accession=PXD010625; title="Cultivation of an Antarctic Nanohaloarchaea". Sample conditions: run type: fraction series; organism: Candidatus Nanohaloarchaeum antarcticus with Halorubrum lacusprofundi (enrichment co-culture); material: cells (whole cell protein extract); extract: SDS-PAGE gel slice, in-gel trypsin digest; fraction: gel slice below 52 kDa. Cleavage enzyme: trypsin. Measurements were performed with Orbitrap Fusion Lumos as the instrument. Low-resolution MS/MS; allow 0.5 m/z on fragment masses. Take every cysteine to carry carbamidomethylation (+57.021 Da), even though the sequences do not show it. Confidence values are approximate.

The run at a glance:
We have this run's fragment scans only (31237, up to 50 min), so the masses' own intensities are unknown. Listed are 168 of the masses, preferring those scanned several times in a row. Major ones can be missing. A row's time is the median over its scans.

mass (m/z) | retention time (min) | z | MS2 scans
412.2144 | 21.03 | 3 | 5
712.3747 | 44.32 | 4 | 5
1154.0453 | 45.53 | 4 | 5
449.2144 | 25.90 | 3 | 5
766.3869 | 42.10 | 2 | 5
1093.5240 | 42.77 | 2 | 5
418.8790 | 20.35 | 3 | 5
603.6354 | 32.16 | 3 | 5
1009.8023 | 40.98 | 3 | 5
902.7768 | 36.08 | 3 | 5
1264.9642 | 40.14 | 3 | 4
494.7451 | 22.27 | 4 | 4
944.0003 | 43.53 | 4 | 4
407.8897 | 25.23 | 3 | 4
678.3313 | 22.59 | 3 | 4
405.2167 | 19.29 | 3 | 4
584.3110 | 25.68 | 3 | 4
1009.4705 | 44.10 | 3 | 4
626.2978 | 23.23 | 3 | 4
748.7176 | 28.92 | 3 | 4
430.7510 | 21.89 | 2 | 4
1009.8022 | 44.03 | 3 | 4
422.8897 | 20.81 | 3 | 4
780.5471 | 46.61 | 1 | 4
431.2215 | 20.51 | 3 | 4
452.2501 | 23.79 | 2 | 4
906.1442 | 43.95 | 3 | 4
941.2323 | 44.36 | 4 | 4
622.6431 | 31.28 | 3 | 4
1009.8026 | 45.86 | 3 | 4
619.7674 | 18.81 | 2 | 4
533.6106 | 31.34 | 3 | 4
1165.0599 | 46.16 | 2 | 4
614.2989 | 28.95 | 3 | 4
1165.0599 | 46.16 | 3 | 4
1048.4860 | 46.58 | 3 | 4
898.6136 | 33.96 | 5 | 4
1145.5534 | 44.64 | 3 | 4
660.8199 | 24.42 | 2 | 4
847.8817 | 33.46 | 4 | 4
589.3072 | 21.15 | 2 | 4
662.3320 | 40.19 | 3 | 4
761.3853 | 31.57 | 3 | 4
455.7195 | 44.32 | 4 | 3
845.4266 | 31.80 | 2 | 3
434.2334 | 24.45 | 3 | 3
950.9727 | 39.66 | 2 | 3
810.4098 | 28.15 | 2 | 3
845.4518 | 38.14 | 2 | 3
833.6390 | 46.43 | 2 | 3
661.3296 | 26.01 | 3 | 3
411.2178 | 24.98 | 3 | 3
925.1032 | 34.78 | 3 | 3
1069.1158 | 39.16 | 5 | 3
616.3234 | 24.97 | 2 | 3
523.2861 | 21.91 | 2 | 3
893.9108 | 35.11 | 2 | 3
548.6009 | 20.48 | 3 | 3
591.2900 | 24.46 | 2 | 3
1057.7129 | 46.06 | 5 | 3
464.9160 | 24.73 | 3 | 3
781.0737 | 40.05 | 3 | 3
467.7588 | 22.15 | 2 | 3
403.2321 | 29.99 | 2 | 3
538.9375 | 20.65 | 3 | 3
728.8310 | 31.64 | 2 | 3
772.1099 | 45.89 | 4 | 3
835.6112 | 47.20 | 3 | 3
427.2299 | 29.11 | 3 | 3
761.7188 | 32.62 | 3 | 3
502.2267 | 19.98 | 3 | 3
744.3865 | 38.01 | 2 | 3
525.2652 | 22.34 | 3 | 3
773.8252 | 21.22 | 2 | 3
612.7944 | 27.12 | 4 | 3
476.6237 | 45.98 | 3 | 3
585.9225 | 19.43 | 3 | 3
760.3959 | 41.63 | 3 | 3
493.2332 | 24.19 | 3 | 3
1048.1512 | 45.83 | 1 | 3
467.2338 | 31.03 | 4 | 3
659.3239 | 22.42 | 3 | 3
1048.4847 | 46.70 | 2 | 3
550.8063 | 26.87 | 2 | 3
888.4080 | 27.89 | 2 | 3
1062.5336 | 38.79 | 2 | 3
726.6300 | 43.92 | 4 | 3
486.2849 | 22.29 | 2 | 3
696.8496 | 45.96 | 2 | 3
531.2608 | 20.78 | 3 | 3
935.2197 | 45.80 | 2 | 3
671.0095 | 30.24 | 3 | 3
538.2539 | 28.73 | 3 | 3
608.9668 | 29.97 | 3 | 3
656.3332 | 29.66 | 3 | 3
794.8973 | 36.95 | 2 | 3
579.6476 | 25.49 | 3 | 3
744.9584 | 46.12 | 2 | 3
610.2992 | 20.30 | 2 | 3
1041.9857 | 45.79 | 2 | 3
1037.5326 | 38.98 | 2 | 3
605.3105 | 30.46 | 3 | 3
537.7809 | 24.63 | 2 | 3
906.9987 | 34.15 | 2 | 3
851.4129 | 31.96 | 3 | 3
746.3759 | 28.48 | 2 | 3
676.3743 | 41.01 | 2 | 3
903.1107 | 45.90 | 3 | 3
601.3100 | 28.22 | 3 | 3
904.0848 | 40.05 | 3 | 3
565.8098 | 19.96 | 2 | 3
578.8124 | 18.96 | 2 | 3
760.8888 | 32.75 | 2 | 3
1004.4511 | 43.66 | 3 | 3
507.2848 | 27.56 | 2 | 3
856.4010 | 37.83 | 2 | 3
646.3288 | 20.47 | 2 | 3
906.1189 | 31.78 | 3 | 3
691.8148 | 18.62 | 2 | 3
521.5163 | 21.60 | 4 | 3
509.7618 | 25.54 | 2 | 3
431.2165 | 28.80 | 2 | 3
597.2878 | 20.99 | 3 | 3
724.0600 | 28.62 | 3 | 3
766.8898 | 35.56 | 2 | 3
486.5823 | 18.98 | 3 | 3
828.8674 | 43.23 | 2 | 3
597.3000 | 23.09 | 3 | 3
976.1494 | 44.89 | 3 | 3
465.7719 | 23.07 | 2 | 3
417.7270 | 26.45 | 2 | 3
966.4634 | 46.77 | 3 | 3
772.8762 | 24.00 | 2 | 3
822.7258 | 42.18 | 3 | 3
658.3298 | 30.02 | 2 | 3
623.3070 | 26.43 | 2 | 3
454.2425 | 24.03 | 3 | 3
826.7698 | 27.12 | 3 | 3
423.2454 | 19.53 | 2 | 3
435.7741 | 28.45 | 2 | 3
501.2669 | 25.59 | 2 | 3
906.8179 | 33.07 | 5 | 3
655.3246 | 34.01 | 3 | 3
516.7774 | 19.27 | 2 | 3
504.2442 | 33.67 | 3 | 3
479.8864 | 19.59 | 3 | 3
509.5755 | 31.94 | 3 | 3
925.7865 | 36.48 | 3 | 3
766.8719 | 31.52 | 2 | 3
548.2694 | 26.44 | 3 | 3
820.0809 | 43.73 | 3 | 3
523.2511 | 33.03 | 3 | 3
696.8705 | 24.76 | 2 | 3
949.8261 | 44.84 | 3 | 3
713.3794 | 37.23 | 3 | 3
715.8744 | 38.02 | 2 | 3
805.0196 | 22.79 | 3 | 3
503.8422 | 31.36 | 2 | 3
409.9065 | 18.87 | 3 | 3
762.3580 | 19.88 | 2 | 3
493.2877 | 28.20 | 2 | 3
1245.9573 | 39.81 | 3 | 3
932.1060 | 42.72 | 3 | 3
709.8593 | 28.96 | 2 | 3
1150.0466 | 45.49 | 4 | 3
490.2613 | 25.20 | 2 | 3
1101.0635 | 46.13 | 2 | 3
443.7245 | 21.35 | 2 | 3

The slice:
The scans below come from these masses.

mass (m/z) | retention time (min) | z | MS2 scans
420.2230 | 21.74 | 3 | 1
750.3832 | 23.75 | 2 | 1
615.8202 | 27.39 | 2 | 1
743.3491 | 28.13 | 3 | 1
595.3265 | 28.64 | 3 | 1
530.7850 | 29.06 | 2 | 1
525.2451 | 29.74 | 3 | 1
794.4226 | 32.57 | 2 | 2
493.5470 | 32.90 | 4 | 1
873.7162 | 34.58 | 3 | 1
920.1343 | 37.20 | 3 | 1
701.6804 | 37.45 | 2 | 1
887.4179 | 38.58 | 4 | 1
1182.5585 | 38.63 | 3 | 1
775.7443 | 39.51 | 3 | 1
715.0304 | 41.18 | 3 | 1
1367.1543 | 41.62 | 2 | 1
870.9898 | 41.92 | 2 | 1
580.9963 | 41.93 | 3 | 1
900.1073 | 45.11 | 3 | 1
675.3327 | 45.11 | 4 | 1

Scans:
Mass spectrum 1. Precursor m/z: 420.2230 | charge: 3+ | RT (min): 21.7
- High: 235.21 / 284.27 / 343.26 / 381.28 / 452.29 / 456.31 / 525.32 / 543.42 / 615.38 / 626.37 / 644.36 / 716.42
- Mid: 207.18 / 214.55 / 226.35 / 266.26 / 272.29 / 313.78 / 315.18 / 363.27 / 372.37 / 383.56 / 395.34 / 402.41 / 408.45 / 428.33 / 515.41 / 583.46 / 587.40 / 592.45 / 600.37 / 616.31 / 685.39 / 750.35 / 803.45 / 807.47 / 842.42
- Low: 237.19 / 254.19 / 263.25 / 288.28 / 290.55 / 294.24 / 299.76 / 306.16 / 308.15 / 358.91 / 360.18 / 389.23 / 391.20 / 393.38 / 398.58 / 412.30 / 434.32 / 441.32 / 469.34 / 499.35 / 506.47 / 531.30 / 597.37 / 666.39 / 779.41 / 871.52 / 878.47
Proposed peptide: RGEISTYAPHK (99%)
Fragment matches:
* 266.26 = y2-H2O
* 272.29 = b5++
* 284.27 = y2
* 308.15 = y5++
* 313.78 = b6-H2O++
* 315.18 = a3
* 343.26 = b3
* 358.91 = y6++
* 363.27 = y3-H2O
* 381.28 = y3
* 393.38 = y7-H2O++
* 395.34 = b7-H2O++
* 402.41 = y7++
* 428.33 = a4
* 434.32 = y4-H2O
* 452.29 = y4
* 456.31 = b4
* 525.32 = b5-H2O
* 543.42 = b5
* 615.38 = y5
* 616.31 = y5 13C
* 626.37 = b6-H2O
* 644.36 = b6
* 716.42 = y6
* 803.45 = y7
* 807.47 = b7
* 878.47 = b8

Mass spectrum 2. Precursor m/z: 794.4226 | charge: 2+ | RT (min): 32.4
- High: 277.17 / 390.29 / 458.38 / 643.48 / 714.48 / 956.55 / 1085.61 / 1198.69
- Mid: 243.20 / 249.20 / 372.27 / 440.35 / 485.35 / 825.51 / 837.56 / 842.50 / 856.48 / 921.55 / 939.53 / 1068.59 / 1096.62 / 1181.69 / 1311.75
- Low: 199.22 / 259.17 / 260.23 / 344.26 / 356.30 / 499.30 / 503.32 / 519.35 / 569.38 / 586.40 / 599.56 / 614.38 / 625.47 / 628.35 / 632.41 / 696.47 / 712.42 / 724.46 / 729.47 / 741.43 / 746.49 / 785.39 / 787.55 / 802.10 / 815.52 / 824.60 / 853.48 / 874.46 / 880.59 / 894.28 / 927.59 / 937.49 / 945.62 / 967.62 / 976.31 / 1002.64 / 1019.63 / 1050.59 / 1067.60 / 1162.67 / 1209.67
Proposed peptide: EFILENQAGQPTLK (99%)
Fragment matches:
* 243.20 = y2-NH3
* 249.20 = a2
* 259.17 = b2-H2O
* 277.17 = b2
* 344.26 = y3-NH3
* 372.27 = b3-H2O
* 390.29 = b3
* 440.35 = y4-H2O
* 458.38 = y4
* 485.35 = b4-H2O
* 503.32 = b4
* 569.38 = y5-NH3
* 586.40 = y5
* 614.38 = b5-H2O
* 625.47 = y6-H2O
* 632.41 = b5
* 643.48 = y6
* 696.47 = y7-H2O
* 714.48 = y7
* 729.47 = b6-NH3
* 746.49 = b6
* 785.39 = parent-H2O++
* 824.60 = y8-H2O
* 825.51 = y8-NH3
* 842.50 = y8
* 856.48 = b7-H2O
* 874.46 = b7
* 927.59 = b8-H2O
* 939.53 = y9-NH3
* 945.62 = b8
* 956.55 = y9
* 1002.64 = b9
* 1067.60 = y10-H2O
* 1068.59 = y10-NH3
* 1085.61 = y10
* 1181.69 = y11-NH3
* 1198.69 = y11
* 1209.67 = b11-H2O
* 1311.75 = y12

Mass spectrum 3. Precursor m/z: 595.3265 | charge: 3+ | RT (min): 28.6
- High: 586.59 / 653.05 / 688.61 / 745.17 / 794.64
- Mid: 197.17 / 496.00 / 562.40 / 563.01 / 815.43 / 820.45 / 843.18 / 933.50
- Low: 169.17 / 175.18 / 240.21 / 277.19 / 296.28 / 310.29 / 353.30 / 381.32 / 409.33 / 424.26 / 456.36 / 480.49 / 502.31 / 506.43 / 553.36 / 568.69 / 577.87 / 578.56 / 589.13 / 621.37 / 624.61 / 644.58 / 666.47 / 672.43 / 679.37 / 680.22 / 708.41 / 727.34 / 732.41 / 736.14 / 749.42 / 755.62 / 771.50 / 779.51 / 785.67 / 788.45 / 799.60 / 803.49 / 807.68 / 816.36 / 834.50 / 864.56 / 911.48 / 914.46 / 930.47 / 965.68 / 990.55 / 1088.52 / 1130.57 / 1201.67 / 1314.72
Proposed peptide: VPVIAGAADTTVSGVRDR (99%)
Fragment matches:
* 169.17 = a2
* 175.18 = y1
* 197.17 = b2
* 296.28 = b3
* 381.32 = a4
* 409.33 = b4
* 480.49 = b5
* 496.00 = y9++
* 553.36 = y10++
* 562.40 = y17+++
* 589.13 = y11++
* 624.61 = y12++
* 653.05 = y13++
* 672.43 = y6-NH3
* 688.61 = y14++
* 745.17 = y15++
* 771.50 = y7-NH3
* 794.64 = y16++ or b9
* 843.18 = y17++
* 990.55 = y9

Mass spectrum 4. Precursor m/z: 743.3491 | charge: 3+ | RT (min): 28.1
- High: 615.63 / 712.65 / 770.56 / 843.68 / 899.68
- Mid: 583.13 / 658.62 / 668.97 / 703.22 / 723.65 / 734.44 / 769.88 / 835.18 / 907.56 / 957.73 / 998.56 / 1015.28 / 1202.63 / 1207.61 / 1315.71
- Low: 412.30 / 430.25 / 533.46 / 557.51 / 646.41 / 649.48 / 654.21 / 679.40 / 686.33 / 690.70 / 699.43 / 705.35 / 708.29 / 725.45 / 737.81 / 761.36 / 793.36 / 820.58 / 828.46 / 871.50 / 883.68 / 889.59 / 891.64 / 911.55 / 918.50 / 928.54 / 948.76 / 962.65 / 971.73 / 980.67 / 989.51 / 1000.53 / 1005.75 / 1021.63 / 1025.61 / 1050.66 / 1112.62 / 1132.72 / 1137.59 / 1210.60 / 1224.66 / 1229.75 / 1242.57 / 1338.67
Proposed peptide: AGADDLFDSGDVHAGTEAARPR (99%)
Fragment matches:
* 412.30 = b5-H2O
* 430.25 = b5
* 583.13 = y11++
* 668.97 = y13++
* 686.33 = b14++
* 699.43 = y6
* 712.65 = y14++
* 769.88 = y15++
* 843.68 = y16++
* 899.68 = y17++
* 911.55 = y9-NH3
* 928.54 = y9
* 957.73 = y18++
* 1015.28 = y19++
* 1050.66 = y20++

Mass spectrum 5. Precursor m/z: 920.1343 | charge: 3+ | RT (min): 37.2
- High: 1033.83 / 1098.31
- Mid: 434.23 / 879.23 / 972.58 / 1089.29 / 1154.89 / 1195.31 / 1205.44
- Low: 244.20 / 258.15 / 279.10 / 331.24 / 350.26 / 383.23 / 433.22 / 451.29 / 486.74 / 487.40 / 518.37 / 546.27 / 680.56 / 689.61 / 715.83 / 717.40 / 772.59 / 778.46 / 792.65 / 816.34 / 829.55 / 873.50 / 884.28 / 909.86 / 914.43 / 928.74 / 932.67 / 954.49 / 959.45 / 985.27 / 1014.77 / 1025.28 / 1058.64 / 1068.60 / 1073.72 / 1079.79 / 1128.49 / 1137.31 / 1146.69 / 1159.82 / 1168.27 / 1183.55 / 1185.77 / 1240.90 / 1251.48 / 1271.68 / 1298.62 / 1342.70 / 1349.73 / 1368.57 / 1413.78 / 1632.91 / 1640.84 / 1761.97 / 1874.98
Proposed peptide: YDATIEPLVVNLAASNDVRPADMQR (99%)
Fragment matches:
* 279.10 = b2
* 350.26 = b3
* 433.22 = b4-H2O
* 434.23 = y3
* 451.29 = b4
* 486.74 = y8++
* 546.27 = b5-H2O
* 680.56 = y12++
* 715.83 = y13++
* 717.40 = y6
* 829.55 = y15++
* 873.50 = y7
* 879.23 = y16++
* 914.43 = parent-H2O+++
* 928.74 = y17++
* 954.49 = y8-H2O
* 972.58 = y8
* 985.27 = y18++
* 1033.83 = y19++
* 1073.72 = a10
* 1089.29 = y20-H2O++
* 1098.31 = y20++
* 1154.89 = y21++
* 1205.44 = y22++
* 1240.90 = y23++
* 1271.68 = y11-NH3
* 1298.62 = y24++
* 1342.70 = y12-NH3
* 1413.78 = y13-NH3
* 1640.84 = y15-NH3

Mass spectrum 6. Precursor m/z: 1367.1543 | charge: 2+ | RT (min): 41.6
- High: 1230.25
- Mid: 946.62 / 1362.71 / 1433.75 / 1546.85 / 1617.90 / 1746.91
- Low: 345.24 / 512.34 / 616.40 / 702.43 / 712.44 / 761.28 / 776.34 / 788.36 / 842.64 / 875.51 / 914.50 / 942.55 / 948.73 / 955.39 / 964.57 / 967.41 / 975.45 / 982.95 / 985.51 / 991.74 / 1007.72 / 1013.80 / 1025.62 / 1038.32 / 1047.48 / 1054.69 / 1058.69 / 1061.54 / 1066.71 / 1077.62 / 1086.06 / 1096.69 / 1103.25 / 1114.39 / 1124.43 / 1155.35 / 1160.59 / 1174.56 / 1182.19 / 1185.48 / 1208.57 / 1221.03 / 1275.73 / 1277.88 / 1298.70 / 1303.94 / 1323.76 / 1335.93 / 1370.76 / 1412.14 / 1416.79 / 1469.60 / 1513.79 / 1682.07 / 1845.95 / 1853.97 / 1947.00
Proposed peptide: SDAPPGPYTVEALASDVDAVCAAEGIR at M+2 (99%)
Fragment matches:
* 345.24 = y3
* 616.40 = y6
* 776.34 = y7
* 875.51 = y8
* 946.62 = y9
* 967.41 = b10-H2O
* 985.51 = b10
* 1061.54 = y10
* 1096.69 = b11-H2O
* 1160.59 = y11
* 1185.48 = b12
* 1275.73 = y12
* 1298.70 = b13
* 1362.71 = y13
* 1416.79 = y14-NH3
* 1433.75 = y14
* 1546.85 = y15
* 1617.90 = y16
* 1746.91 = y17
* 1845.95 = y18
* 1947.00 = y19

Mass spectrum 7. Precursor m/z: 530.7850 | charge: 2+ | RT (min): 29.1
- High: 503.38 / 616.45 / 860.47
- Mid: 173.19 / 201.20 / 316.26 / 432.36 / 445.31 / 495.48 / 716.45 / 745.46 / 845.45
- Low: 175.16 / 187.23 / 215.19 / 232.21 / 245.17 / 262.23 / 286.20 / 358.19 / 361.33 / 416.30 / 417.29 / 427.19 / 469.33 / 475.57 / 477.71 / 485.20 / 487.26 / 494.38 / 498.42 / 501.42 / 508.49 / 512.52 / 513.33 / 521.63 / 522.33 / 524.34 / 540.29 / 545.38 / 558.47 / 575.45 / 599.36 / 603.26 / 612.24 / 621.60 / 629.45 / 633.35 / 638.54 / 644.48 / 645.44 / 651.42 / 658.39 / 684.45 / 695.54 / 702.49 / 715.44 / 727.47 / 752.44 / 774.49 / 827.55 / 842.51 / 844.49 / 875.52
Proposed peptide: SLDEIAAVSR (99%)
Fragment matches:
* 173.19 = a2
* 175.16 = y1
* 201.20 = b2
* 245.17 = y2-NH3
* 262.23 = y2
* 316.26 = b3
* 361.33 = y3
* 417.29 = a4
* 427.19 = b4-H2O
* 432.36 = y4
* 445.31 = b4
* 503.38 = y5
* 540.29 = b5-H2O
* 558.47 = b5
* 616.45 = y6
* 629.45 = b6
* 727.47 = y7-H2O
* 745.46 = y7
* 842.51 = y8-H2O
* 860.47 = y8

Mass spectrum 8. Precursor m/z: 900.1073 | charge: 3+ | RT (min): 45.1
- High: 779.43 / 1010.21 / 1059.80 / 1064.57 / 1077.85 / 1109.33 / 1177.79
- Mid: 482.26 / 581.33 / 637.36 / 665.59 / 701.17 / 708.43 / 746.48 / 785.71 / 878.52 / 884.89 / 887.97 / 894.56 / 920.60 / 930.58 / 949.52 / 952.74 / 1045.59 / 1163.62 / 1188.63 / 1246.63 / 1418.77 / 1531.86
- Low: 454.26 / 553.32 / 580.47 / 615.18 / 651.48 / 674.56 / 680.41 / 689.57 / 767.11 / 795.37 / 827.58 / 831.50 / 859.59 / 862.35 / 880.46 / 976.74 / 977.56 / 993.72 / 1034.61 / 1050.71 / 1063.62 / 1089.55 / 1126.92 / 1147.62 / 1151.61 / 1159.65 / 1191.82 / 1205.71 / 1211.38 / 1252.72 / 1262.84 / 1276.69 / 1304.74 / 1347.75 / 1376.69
Proposed peptide: GGTEHVVDEIERAMEDAIGGVSSALR (99%)
Fragment matches:
* 482.26 = b5
* 553.32 = a6
* 581.33 = b6
* 680.41 = b7
* 746.48 = y8
* 767.11 = y15++
* 785.71 = y22+++
* 795.37 = b8
* 827.58 = b15++
* 831.50 = y16++
* 859.59 = y9
* 862.35 = y24+++
* 884.89 = b16++
* 887.97 = y17++
* 920.60 = b17++
* 930.58 = y10
* 952.74 = y18++
* 1010.21 = y19++
* 1045.59 = y11
* 1050.71 = y20-H2O++
* 1059.80 = y20++
* 1109.33 = y21++
* 1177.79 = y22++
* 1262.84 = b25++
* 1304.74 = b12-H2O
* 1376.69 = y14

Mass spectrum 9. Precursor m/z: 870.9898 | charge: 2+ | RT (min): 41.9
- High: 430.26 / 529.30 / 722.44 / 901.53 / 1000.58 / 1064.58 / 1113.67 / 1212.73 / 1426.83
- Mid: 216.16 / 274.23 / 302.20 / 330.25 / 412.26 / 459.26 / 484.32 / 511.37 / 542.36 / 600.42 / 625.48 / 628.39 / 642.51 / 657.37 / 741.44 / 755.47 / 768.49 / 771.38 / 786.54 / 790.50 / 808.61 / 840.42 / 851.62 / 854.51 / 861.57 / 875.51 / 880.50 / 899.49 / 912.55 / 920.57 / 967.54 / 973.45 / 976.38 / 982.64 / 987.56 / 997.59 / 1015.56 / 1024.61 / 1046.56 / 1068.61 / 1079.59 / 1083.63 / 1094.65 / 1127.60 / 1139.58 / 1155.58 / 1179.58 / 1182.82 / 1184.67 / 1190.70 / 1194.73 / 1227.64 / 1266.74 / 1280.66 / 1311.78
Proposed peptide: SGAVDVVIVDSVAALTPK (99%)
Fragment matches:
* 216.16 = b3
* 412.26 = b5-H2O
* 430.26 = b5
* 511.37 = y5-H2O or b6-H2O
* 529.30 = b6 or y5
* 600.42 = y6
* 628.39 = b7
* 741.44 = b8
* 768.49 = y8-H2O
* 786.54 = y8
* 840.42 = b9
* 901.53 = y9
* 1000.58 = y10
* 1024.61 = b11-H2O
* 1113.67 = y11
* 1184.67 = a13
* 1194.73 = y12-H2O or b13-H2O
* 1212.73 = y12
* 1311.78 = y13
* 1426.83 = y14

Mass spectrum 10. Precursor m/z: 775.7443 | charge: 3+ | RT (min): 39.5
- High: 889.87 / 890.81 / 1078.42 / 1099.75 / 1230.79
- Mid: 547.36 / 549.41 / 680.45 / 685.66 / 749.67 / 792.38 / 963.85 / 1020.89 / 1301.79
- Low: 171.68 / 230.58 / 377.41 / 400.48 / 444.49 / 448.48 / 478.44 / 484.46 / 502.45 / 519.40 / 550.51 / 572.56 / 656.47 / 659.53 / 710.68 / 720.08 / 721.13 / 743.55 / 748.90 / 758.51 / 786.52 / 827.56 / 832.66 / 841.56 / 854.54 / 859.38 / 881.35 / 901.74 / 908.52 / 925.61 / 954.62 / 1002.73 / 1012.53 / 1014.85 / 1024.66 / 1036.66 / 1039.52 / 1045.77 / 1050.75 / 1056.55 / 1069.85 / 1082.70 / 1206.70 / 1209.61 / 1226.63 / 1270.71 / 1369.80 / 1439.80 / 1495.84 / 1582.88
Proposed peptide: AVDNFPVSGHAMPIGFIQAVVR (99%)
Fragment matches:
* 400.48 = b4
* 444.49 = y4
* 519.40 = a5
* 547.36 = b5
* 572.56 = y5
* 685.66 = y6
* 720.08 = y13++
* 743.55 = b7
* 748.90 = y14++
* 792.38 = y15++
* 832.66 = y7
* 841.56 = y16++
* 889.87 = y8 or y17++
* 954.62 = y18-H2O++
* 963.85 = y18++
* 1002.73 = y9
* 1020.89 = y19++
* 1024.66 = b10
* 1078.42 = y20++
* 1082.70 = y10-NH3
* 1099.75 = y10
* 1209.61 = b12-NH3
* 1226.63 = b12
* 1230.79 = y11
* 1301.79 = y12
* 1495.84 = y14
* 1582.88 = y15

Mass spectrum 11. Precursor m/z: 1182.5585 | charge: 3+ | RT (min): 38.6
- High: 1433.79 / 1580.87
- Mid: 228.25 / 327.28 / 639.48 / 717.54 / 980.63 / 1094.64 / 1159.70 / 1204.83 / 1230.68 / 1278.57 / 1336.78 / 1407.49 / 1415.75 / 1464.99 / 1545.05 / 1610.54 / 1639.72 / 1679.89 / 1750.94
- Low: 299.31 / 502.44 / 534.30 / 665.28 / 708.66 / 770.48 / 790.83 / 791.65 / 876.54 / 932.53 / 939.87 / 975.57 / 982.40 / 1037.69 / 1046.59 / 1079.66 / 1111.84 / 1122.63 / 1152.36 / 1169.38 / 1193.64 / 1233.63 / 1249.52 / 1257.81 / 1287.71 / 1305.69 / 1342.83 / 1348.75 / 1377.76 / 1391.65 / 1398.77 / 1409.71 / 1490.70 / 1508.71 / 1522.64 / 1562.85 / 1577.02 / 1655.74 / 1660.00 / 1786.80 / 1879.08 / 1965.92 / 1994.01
Proposed peptide: GGIVMCDEEFADDIDKAVFPGGQGGPLMHNIAGK (99%)
Fragment matches:
* 228.25 = b3
* 299.31 = a4
* 327.28 = b4
* 502.44 = y5
* 639.48 = y6
* 717.54 = y15++
* 770.48 = y7
* 980.63 = y9
* 1037.69 = y10
* 1094.64 = y11
* 1111.84 = y22++
* 1169.38 = y23++
* 1204.83 = y24++
* 1278.57 = y25++
* 1336.78 = y14
* 1342.83 = y26++
* 1407.49 = y27++
* 1415.75 = y15-H2O
* 1433.79 = y15
* 1464.99 = y28++
* 1522.64 = b29++
* 1545.05 = y29++
* 1562.85 = y16-H2O
* 1580.87 = y16
* 1610.54 = y30++
* 1639.72 = a15
* 1660.00 = y31++
* 1679.89 = y17
* 1750.94 = y18
* 1879.08 = y19
* 1965.92 = b18
* 1994.01 = y20

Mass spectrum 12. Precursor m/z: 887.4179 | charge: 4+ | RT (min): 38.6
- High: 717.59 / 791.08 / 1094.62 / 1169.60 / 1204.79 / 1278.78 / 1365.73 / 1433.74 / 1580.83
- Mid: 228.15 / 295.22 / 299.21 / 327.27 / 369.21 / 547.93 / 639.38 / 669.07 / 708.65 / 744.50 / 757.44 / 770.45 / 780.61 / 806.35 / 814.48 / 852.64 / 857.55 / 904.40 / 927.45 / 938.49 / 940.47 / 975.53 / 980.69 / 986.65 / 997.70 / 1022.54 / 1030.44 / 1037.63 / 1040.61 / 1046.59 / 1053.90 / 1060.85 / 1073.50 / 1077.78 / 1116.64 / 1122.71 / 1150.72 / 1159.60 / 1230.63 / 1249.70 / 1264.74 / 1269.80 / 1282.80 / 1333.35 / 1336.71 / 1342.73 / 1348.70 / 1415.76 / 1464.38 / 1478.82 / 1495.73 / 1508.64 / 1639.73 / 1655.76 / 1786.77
Proposed peptide: GGIVMCDEEFADDIDKAVFPGGQGGPLMHNIAGK at M+1 (99%)
Fragment matches:
* 228.15 = b3
* 299.21 = a4
* 327.27 = b4
* 547.93 = y11++
* 639.38 = y6
* 669.07 = y14++
* 717.59 = y15++
* 770.45 = y7
* 791.08 = y16++
* 852.64 = y25+++
* 938.49 = y27+++
* 940.47 = y19++
* 980.69 = y9
* 997.70 = y20++
* 1030.44 = y29+++
* 1037.63 = y10
* 1053.90 = y21++ or b30+++
* 1094.62 = y11
* 1204.79 = y24++
* 1336.71 = y14
* 1342.73 = y26++
* 1415.76 = y15-H2O
* 1433.74 = y15
* 1580.83 = y16
* 1639.73 = a15

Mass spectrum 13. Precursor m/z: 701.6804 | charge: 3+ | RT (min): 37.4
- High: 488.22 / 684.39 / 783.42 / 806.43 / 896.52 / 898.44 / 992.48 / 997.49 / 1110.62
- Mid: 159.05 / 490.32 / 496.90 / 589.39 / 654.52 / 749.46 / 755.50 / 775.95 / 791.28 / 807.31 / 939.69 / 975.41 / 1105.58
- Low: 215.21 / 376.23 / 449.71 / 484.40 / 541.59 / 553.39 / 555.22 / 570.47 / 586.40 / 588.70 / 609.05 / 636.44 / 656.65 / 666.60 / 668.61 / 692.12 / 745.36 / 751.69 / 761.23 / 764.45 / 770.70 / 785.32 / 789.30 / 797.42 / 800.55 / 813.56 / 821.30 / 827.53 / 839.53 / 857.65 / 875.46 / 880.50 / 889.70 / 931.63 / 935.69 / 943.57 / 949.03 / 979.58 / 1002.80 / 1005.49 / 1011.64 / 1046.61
Proposed peptide: VDPKDVEDVIWGCVNQTK at M+1 (99%)
Fragment matches:
* 159.05 = Imm-W
* 215.21 = b2
* 376.23 = y3
* 449.71 = b8++
* 490.32 = y4
* 496.90 = y8++
* 553.39 = y9++
* 555.22 = b5
* 589.39 = y5
* 636.44 = b6-H2O
* 654.52 = b6
* 749.46 = y6
* 755.50 = a7
* 783.42 = b7
* 806.43 = y7
* 807.31 = y7 13C
* 880.50 = b8-H2O
* 898.44 = b8
* 975.41 = y8-NH3
* 979.58 = b9-H2O
* 992.48 = y8
* 997.49 = b9
* 1105.58 = y9
* 1110.62 = b10

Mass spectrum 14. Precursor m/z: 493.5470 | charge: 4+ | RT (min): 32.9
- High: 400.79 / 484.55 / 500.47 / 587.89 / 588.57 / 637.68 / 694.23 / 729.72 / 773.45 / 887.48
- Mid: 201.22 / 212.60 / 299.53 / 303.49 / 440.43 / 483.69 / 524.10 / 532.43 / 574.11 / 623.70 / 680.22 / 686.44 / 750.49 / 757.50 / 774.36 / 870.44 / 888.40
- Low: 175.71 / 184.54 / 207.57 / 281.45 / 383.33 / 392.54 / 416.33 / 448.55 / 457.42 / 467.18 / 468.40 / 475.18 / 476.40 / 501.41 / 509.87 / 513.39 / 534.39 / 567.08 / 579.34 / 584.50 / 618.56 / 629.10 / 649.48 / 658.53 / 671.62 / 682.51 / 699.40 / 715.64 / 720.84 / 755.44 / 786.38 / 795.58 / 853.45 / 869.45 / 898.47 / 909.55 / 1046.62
Proposed peptide: LLRDLAINHQVLALPAGR at M+1 (99%)
Fragment matches:
* 383.33 = b3
* 513.39 = y5
* 524.10 = b9++
* 584.50 = y6
* 587.89 = b10++
* 588.57 = y11++
* 637.68 = b11++
* 680.22 = y13++ or y7-NH3
* 682.51 = b6
* 694.23 = b12++
* 729.72 = b13++
* 795.58 = b7
* 870.44 = b16++
* 898.47 = b17++
* 909.55 = b8
* 1046.62 = b9

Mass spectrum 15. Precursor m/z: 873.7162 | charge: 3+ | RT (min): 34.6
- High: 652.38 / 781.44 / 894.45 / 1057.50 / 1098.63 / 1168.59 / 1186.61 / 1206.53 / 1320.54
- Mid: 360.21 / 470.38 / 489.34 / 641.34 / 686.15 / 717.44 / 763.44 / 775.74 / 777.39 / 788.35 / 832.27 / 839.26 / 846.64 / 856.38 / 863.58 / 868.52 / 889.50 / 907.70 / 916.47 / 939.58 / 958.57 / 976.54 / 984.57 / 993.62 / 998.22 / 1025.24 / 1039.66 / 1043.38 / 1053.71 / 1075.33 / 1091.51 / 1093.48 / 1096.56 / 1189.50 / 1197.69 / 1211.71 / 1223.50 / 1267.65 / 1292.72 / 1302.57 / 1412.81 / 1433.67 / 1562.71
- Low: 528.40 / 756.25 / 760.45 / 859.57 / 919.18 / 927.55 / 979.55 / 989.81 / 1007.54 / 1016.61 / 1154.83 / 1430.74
Proposed peptide: IPEGEDFTSDDNIEYLEYEGQR (99%)
Fragment matches:
* 360.21 = y3
* 489.34 = y4
* 641.34 = b6
* 652.38 = y5
* 717.44 = b13++
* 760.45 = a7
* 781.44 = y6
* 788.35 = b7
* 863.58 = b15++
* 889.50 = b8
* 894.45 = y7
* 916.47 = y15++
* 976.54 = b9
* 984.57 = b17++
* 1057.50 = y8
* 1091.51 = b10
* 1168.59 = y9-H2O
* 1186.61 = y9
* 1206.53 = b11
* 1302.57 = b12-H2O
* 1320.54 = b12
* 1433.67 = b13
* 1562.71 = b14

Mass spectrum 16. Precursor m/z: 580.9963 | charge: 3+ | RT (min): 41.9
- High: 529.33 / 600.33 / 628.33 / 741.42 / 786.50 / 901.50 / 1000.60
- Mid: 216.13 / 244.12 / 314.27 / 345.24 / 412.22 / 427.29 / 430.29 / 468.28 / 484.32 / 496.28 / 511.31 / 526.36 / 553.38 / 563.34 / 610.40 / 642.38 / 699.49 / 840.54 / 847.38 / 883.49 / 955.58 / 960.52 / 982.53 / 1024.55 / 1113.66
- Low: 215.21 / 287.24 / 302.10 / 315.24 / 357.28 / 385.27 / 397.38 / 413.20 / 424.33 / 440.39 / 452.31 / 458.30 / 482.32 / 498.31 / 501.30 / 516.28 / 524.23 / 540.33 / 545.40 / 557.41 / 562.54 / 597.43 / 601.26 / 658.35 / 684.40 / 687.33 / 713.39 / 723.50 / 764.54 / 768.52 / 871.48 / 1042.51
Same neutral mass as scan 9, at another charge and at about the same time. Recurring here: that scan's b7, b8, b9, y6, y8, y9, y10 and y11.
Proposed peptide: SGAVDVVIVDSVAALTPK (99%)
Fragment matches:
* 216.13 = b3
* 244.12 = y2
* 287.24 = a4
* 345.24 = y3
* 430.29 = b5
* 458.30 = y4
* 511.31 = b6-H2O or y5-H2O
* 529.33 = y5 or b6
* 557.41 = y11++
* 562.54 = b12-H2O++
* 600.33 = y6
* 601.26 = y6 13C
* 610.40 = b7-H2O
* 628.33 = b7
* 642.38 = b14++
* 699.49 = y7
* 723.50 = b8-H2O
* 741.42 = b8
* 768.52 = y8-H2O
* 786.50 = y8
* 840.54 = b9
* 883.49 = y9-H2O
* 901.50 = y9
* 955.58 = b10
* 1000.60 = y10
* 1024.55 = b11-H2O
* 1042.51 = b11
* 1113.66 = y11

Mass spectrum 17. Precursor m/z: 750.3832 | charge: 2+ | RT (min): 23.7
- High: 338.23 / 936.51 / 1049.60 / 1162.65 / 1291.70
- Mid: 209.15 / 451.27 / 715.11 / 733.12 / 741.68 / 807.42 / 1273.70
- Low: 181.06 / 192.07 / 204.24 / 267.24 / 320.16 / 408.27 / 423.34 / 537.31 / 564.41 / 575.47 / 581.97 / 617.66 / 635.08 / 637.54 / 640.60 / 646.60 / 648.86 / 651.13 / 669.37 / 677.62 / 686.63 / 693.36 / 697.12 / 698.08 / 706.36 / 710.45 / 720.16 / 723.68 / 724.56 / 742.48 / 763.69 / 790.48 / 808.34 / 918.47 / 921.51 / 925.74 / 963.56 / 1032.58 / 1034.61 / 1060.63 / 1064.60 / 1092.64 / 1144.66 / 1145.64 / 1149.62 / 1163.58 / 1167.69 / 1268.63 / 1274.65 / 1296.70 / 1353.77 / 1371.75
Proposed peptide: AHEIIENREGFGK (75%); alternatively AHELLENREGFGK (20%)
These differ only by I and L, which have the same mass.
Fragment matches under the best match:
* 181.06 = a2
* 204.24 = y2
* 209.15 = b2
* 320.16 = b3-H2O
* 338.23 = b3
* 408.27 = y4
* 423.34 = a4
* 451.27 = b4
* 537.31 = y5
* 564.41 = b5
* 581.97 = y10++
* 646.60 = y11++
* 715.11 = y12++
* 741.68 = parent-H2O++
* 807.42 = y7 or b7
* 918.47 = y8-H2O
* 936.51 = y8
* 963.56 = b8
* 1032.58 = y9-NH3
* 1049.60 = y9
* 1064.60 = a9
* 1092.64 = b9
* 1144.66 = y10-H2O
* 1145.64 = y10-NH3
* 1149.62 = b10
* 1162.65 = y10
* 1163.58 = y10 13C
* 1268.63 = a11
* 1273.70 = y11-H2O
* 1291.70 = y11
* 1296.70 = b11
* 1353.77 = b12

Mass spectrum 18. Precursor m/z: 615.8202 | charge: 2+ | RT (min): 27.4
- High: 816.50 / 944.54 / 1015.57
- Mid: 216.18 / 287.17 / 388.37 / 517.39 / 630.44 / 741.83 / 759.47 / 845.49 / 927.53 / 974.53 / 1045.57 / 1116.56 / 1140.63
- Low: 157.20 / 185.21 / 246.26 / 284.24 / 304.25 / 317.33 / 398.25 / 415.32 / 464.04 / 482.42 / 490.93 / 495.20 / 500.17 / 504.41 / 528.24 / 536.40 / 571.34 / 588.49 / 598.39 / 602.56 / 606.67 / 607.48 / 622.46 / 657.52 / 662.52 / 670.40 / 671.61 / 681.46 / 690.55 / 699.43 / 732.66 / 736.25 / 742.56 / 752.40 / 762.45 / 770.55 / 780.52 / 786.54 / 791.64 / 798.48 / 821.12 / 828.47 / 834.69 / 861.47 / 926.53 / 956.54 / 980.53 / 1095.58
Proposed peptide: TNAQGELEAAVK (99%)
Fragment matches:
* 216.18 = b2
* 246.26 = y2
* 287.17 = b3
* 317.33 = y3
* 388.37 = y4
* 398.25 = b4-NH3
* 415.32 = b4
* 517.39 = y5
* 630.44 = y6
* 759.47 = y7
* 798.48 = y8-H2O
* 816.50 = y8
* 926.53 = y9-H2O
* 927.53 = y9-NH3
* 944.54 = y9
* 1015.57 = y10

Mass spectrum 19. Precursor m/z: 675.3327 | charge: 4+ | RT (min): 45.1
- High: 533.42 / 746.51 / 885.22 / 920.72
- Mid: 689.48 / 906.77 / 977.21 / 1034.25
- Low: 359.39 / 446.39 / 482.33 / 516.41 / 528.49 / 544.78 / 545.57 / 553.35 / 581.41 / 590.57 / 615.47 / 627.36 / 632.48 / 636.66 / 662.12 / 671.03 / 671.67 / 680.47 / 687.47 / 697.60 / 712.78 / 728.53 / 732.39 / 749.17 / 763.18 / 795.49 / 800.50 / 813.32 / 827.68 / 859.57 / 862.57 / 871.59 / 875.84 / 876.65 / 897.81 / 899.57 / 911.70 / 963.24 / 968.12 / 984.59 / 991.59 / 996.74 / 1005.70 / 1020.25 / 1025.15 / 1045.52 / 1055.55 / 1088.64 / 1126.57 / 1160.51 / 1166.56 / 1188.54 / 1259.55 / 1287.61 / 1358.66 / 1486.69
Same neutral mass as scan 8, at another charge and at about the same time. Shared peaks include that scan's b6, b7, b8, b15++, b16++, b17++, y8 and y9.
Proposed peptide: GGTEHVVDEIERAMEDAIGGVSSALR (99%)
Fragment matches:
* 359.39 = y3
* 446.39 = y4
* 533.42 = y5
* 581.41 = b6
* 632.48 = y6
* 680.47 = b7
* 689.48 = y7
* 697.60 = b13++
* 746.51 = y8
* 763.18 = b14++
* 795.49 = b8
* 827.68 = b15++
* 859.57 = y9
* 885.22 = b16++
* 911.70 = b17-H2O++
* 920.72 = b17++
* 968.12 = b18-H2O++
* 977.21 = b18++
* 1005.70 = b19++
* 1034.25 = b20++

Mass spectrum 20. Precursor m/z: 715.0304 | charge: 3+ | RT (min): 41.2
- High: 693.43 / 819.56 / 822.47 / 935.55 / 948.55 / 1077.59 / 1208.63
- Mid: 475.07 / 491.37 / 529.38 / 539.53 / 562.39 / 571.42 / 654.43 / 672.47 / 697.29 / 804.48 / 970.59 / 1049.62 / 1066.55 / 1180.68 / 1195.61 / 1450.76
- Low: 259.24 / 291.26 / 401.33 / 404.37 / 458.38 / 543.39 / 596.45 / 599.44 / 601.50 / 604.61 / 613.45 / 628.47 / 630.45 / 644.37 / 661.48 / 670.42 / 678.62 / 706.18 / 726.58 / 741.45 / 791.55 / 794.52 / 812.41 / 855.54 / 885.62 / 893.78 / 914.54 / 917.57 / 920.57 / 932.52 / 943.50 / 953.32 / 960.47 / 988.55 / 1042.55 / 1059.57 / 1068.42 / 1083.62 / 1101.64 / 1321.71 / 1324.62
Proposed peptide: RLSTITFEEMLEMASLGSK (99%)
Fragment matches:
* 291.26 = y3
* 401.33 = b7-H2O++
* 404.37 = y4
* 458.38 = b4
* 475.07 = b8++
* 491.37 = y5
* 539.53 = b9++
* 543.39 = a5
* 562.39 = y6
* 571.42 = b5
* 654.43 = b6-H2O
* 661.48 = b11++
* 672.47 = b6
* 693.43 = y7
* 791.55 = b13++ or a7
* 804.48 = y8-H2O
* 819.56 = b7
* 822.47 = y8
* 917.57 = y9-H2O
* 920.57 = a8
* 935.55 = y9
* 948.55 = b8
* 1049.62 = a9 or y10-NH3
* 1059.57 = b9-H2O
* 1066.55 = y10
* 1077.59 = b9
* 1180.68 = a10
* 1195.61 = y11
* 1208.63 = b10
* 1321.71 = b11
* 1324.62 = y12
* 1450.76 = b12

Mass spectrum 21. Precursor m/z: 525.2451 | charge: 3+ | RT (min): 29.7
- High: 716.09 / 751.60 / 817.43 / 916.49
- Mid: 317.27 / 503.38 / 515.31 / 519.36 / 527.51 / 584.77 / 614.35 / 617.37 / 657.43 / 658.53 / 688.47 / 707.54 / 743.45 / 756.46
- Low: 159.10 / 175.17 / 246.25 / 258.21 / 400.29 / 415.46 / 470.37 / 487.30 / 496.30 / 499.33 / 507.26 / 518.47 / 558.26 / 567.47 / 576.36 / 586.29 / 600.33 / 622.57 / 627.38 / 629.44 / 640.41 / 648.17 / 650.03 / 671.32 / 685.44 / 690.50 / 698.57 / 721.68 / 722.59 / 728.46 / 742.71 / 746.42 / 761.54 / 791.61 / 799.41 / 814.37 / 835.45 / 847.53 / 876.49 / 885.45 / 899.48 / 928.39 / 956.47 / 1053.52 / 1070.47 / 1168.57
Proposed peptide: AADFDHVEANWAAR at M+1 (99%)
Fragment matches:
* 175.17 = y1
* 246.25 = y2
* 258.21 = b3
* 317.27 = y3
* 400.29 = y7-H2O++
* 503.38 = y4
* 527.51 = y9++
* 584.77 = y10++
* 600.33 = y5-NH3
* 617.37 = y5
* 657.43 = b6
* 658.53 = y11++
* 688.47 = y6
* 716.09 = y12++
* 751.60 = y13++
* 756.46 = b7
* 799.41 = y7-H2O
* 817.43 = y7
* 885.45 = b8
* 899.48 = y8-NH3
* 916.49 = y8
* 956.47 = b9
* 1070.47 = b10
* 1168.57 = y10

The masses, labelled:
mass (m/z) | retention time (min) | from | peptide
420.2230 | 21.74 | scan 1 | RGEISTYAPHK
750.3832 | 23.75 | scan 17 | AHEIIENREGFGK (I or L uncertain)
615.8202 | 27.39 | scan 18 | TNAQGELEAAVK
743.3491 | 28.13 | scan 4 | AGADDLFDSGDVHAGTEAARPR
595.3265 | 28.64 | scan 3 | VPVIAGAADTTVSGVRDR
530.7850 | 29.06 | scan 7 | SLDEIAAVSR
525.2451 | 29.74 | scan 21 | AADFDHVEANWAAR at M+1
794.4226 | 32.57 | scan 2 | EFILENQAGQPTLK
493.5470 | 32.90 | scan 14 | LLRDLAINHQVLALPAGR at M+1
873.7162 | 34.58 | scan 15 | IPEGEDFTSDDNIEYLEYEGQR
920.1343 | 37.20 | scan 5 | YDATIEPLVVNLAASNDVRPADMQR
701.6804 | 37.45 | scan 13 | VDPKDVEDVIWGCVNQTK at M+1
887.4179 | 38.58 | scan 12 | GGIVMCDEEFADDIDKAVFPGGQGGPLMHNIAGK at M+1
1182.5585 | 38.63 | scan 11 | GGIVMCDEEFADDIDKAVFPGGQGGPLMHNIAGK
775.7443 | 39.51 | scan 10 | AVDNFPVSGHAMPIGFIQAVVR
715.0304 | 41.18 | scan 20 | RLSTITFEEMLEMASLGSK
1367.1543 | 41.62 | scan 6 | SDAPPGPYTVEALASDVDAVCAAEGIR at M+2
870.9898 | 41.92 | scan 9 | SGAVDVVIVDSVAALTPK
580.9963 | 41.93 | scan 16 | SGAVDVVIVDSVAALTPK
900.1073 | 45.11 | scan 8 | GGTEHVVDEIERAMEDAIGGVSSALR
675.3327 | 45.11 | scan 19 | GGTEHVVDEIERAMEDAIGGVSSALR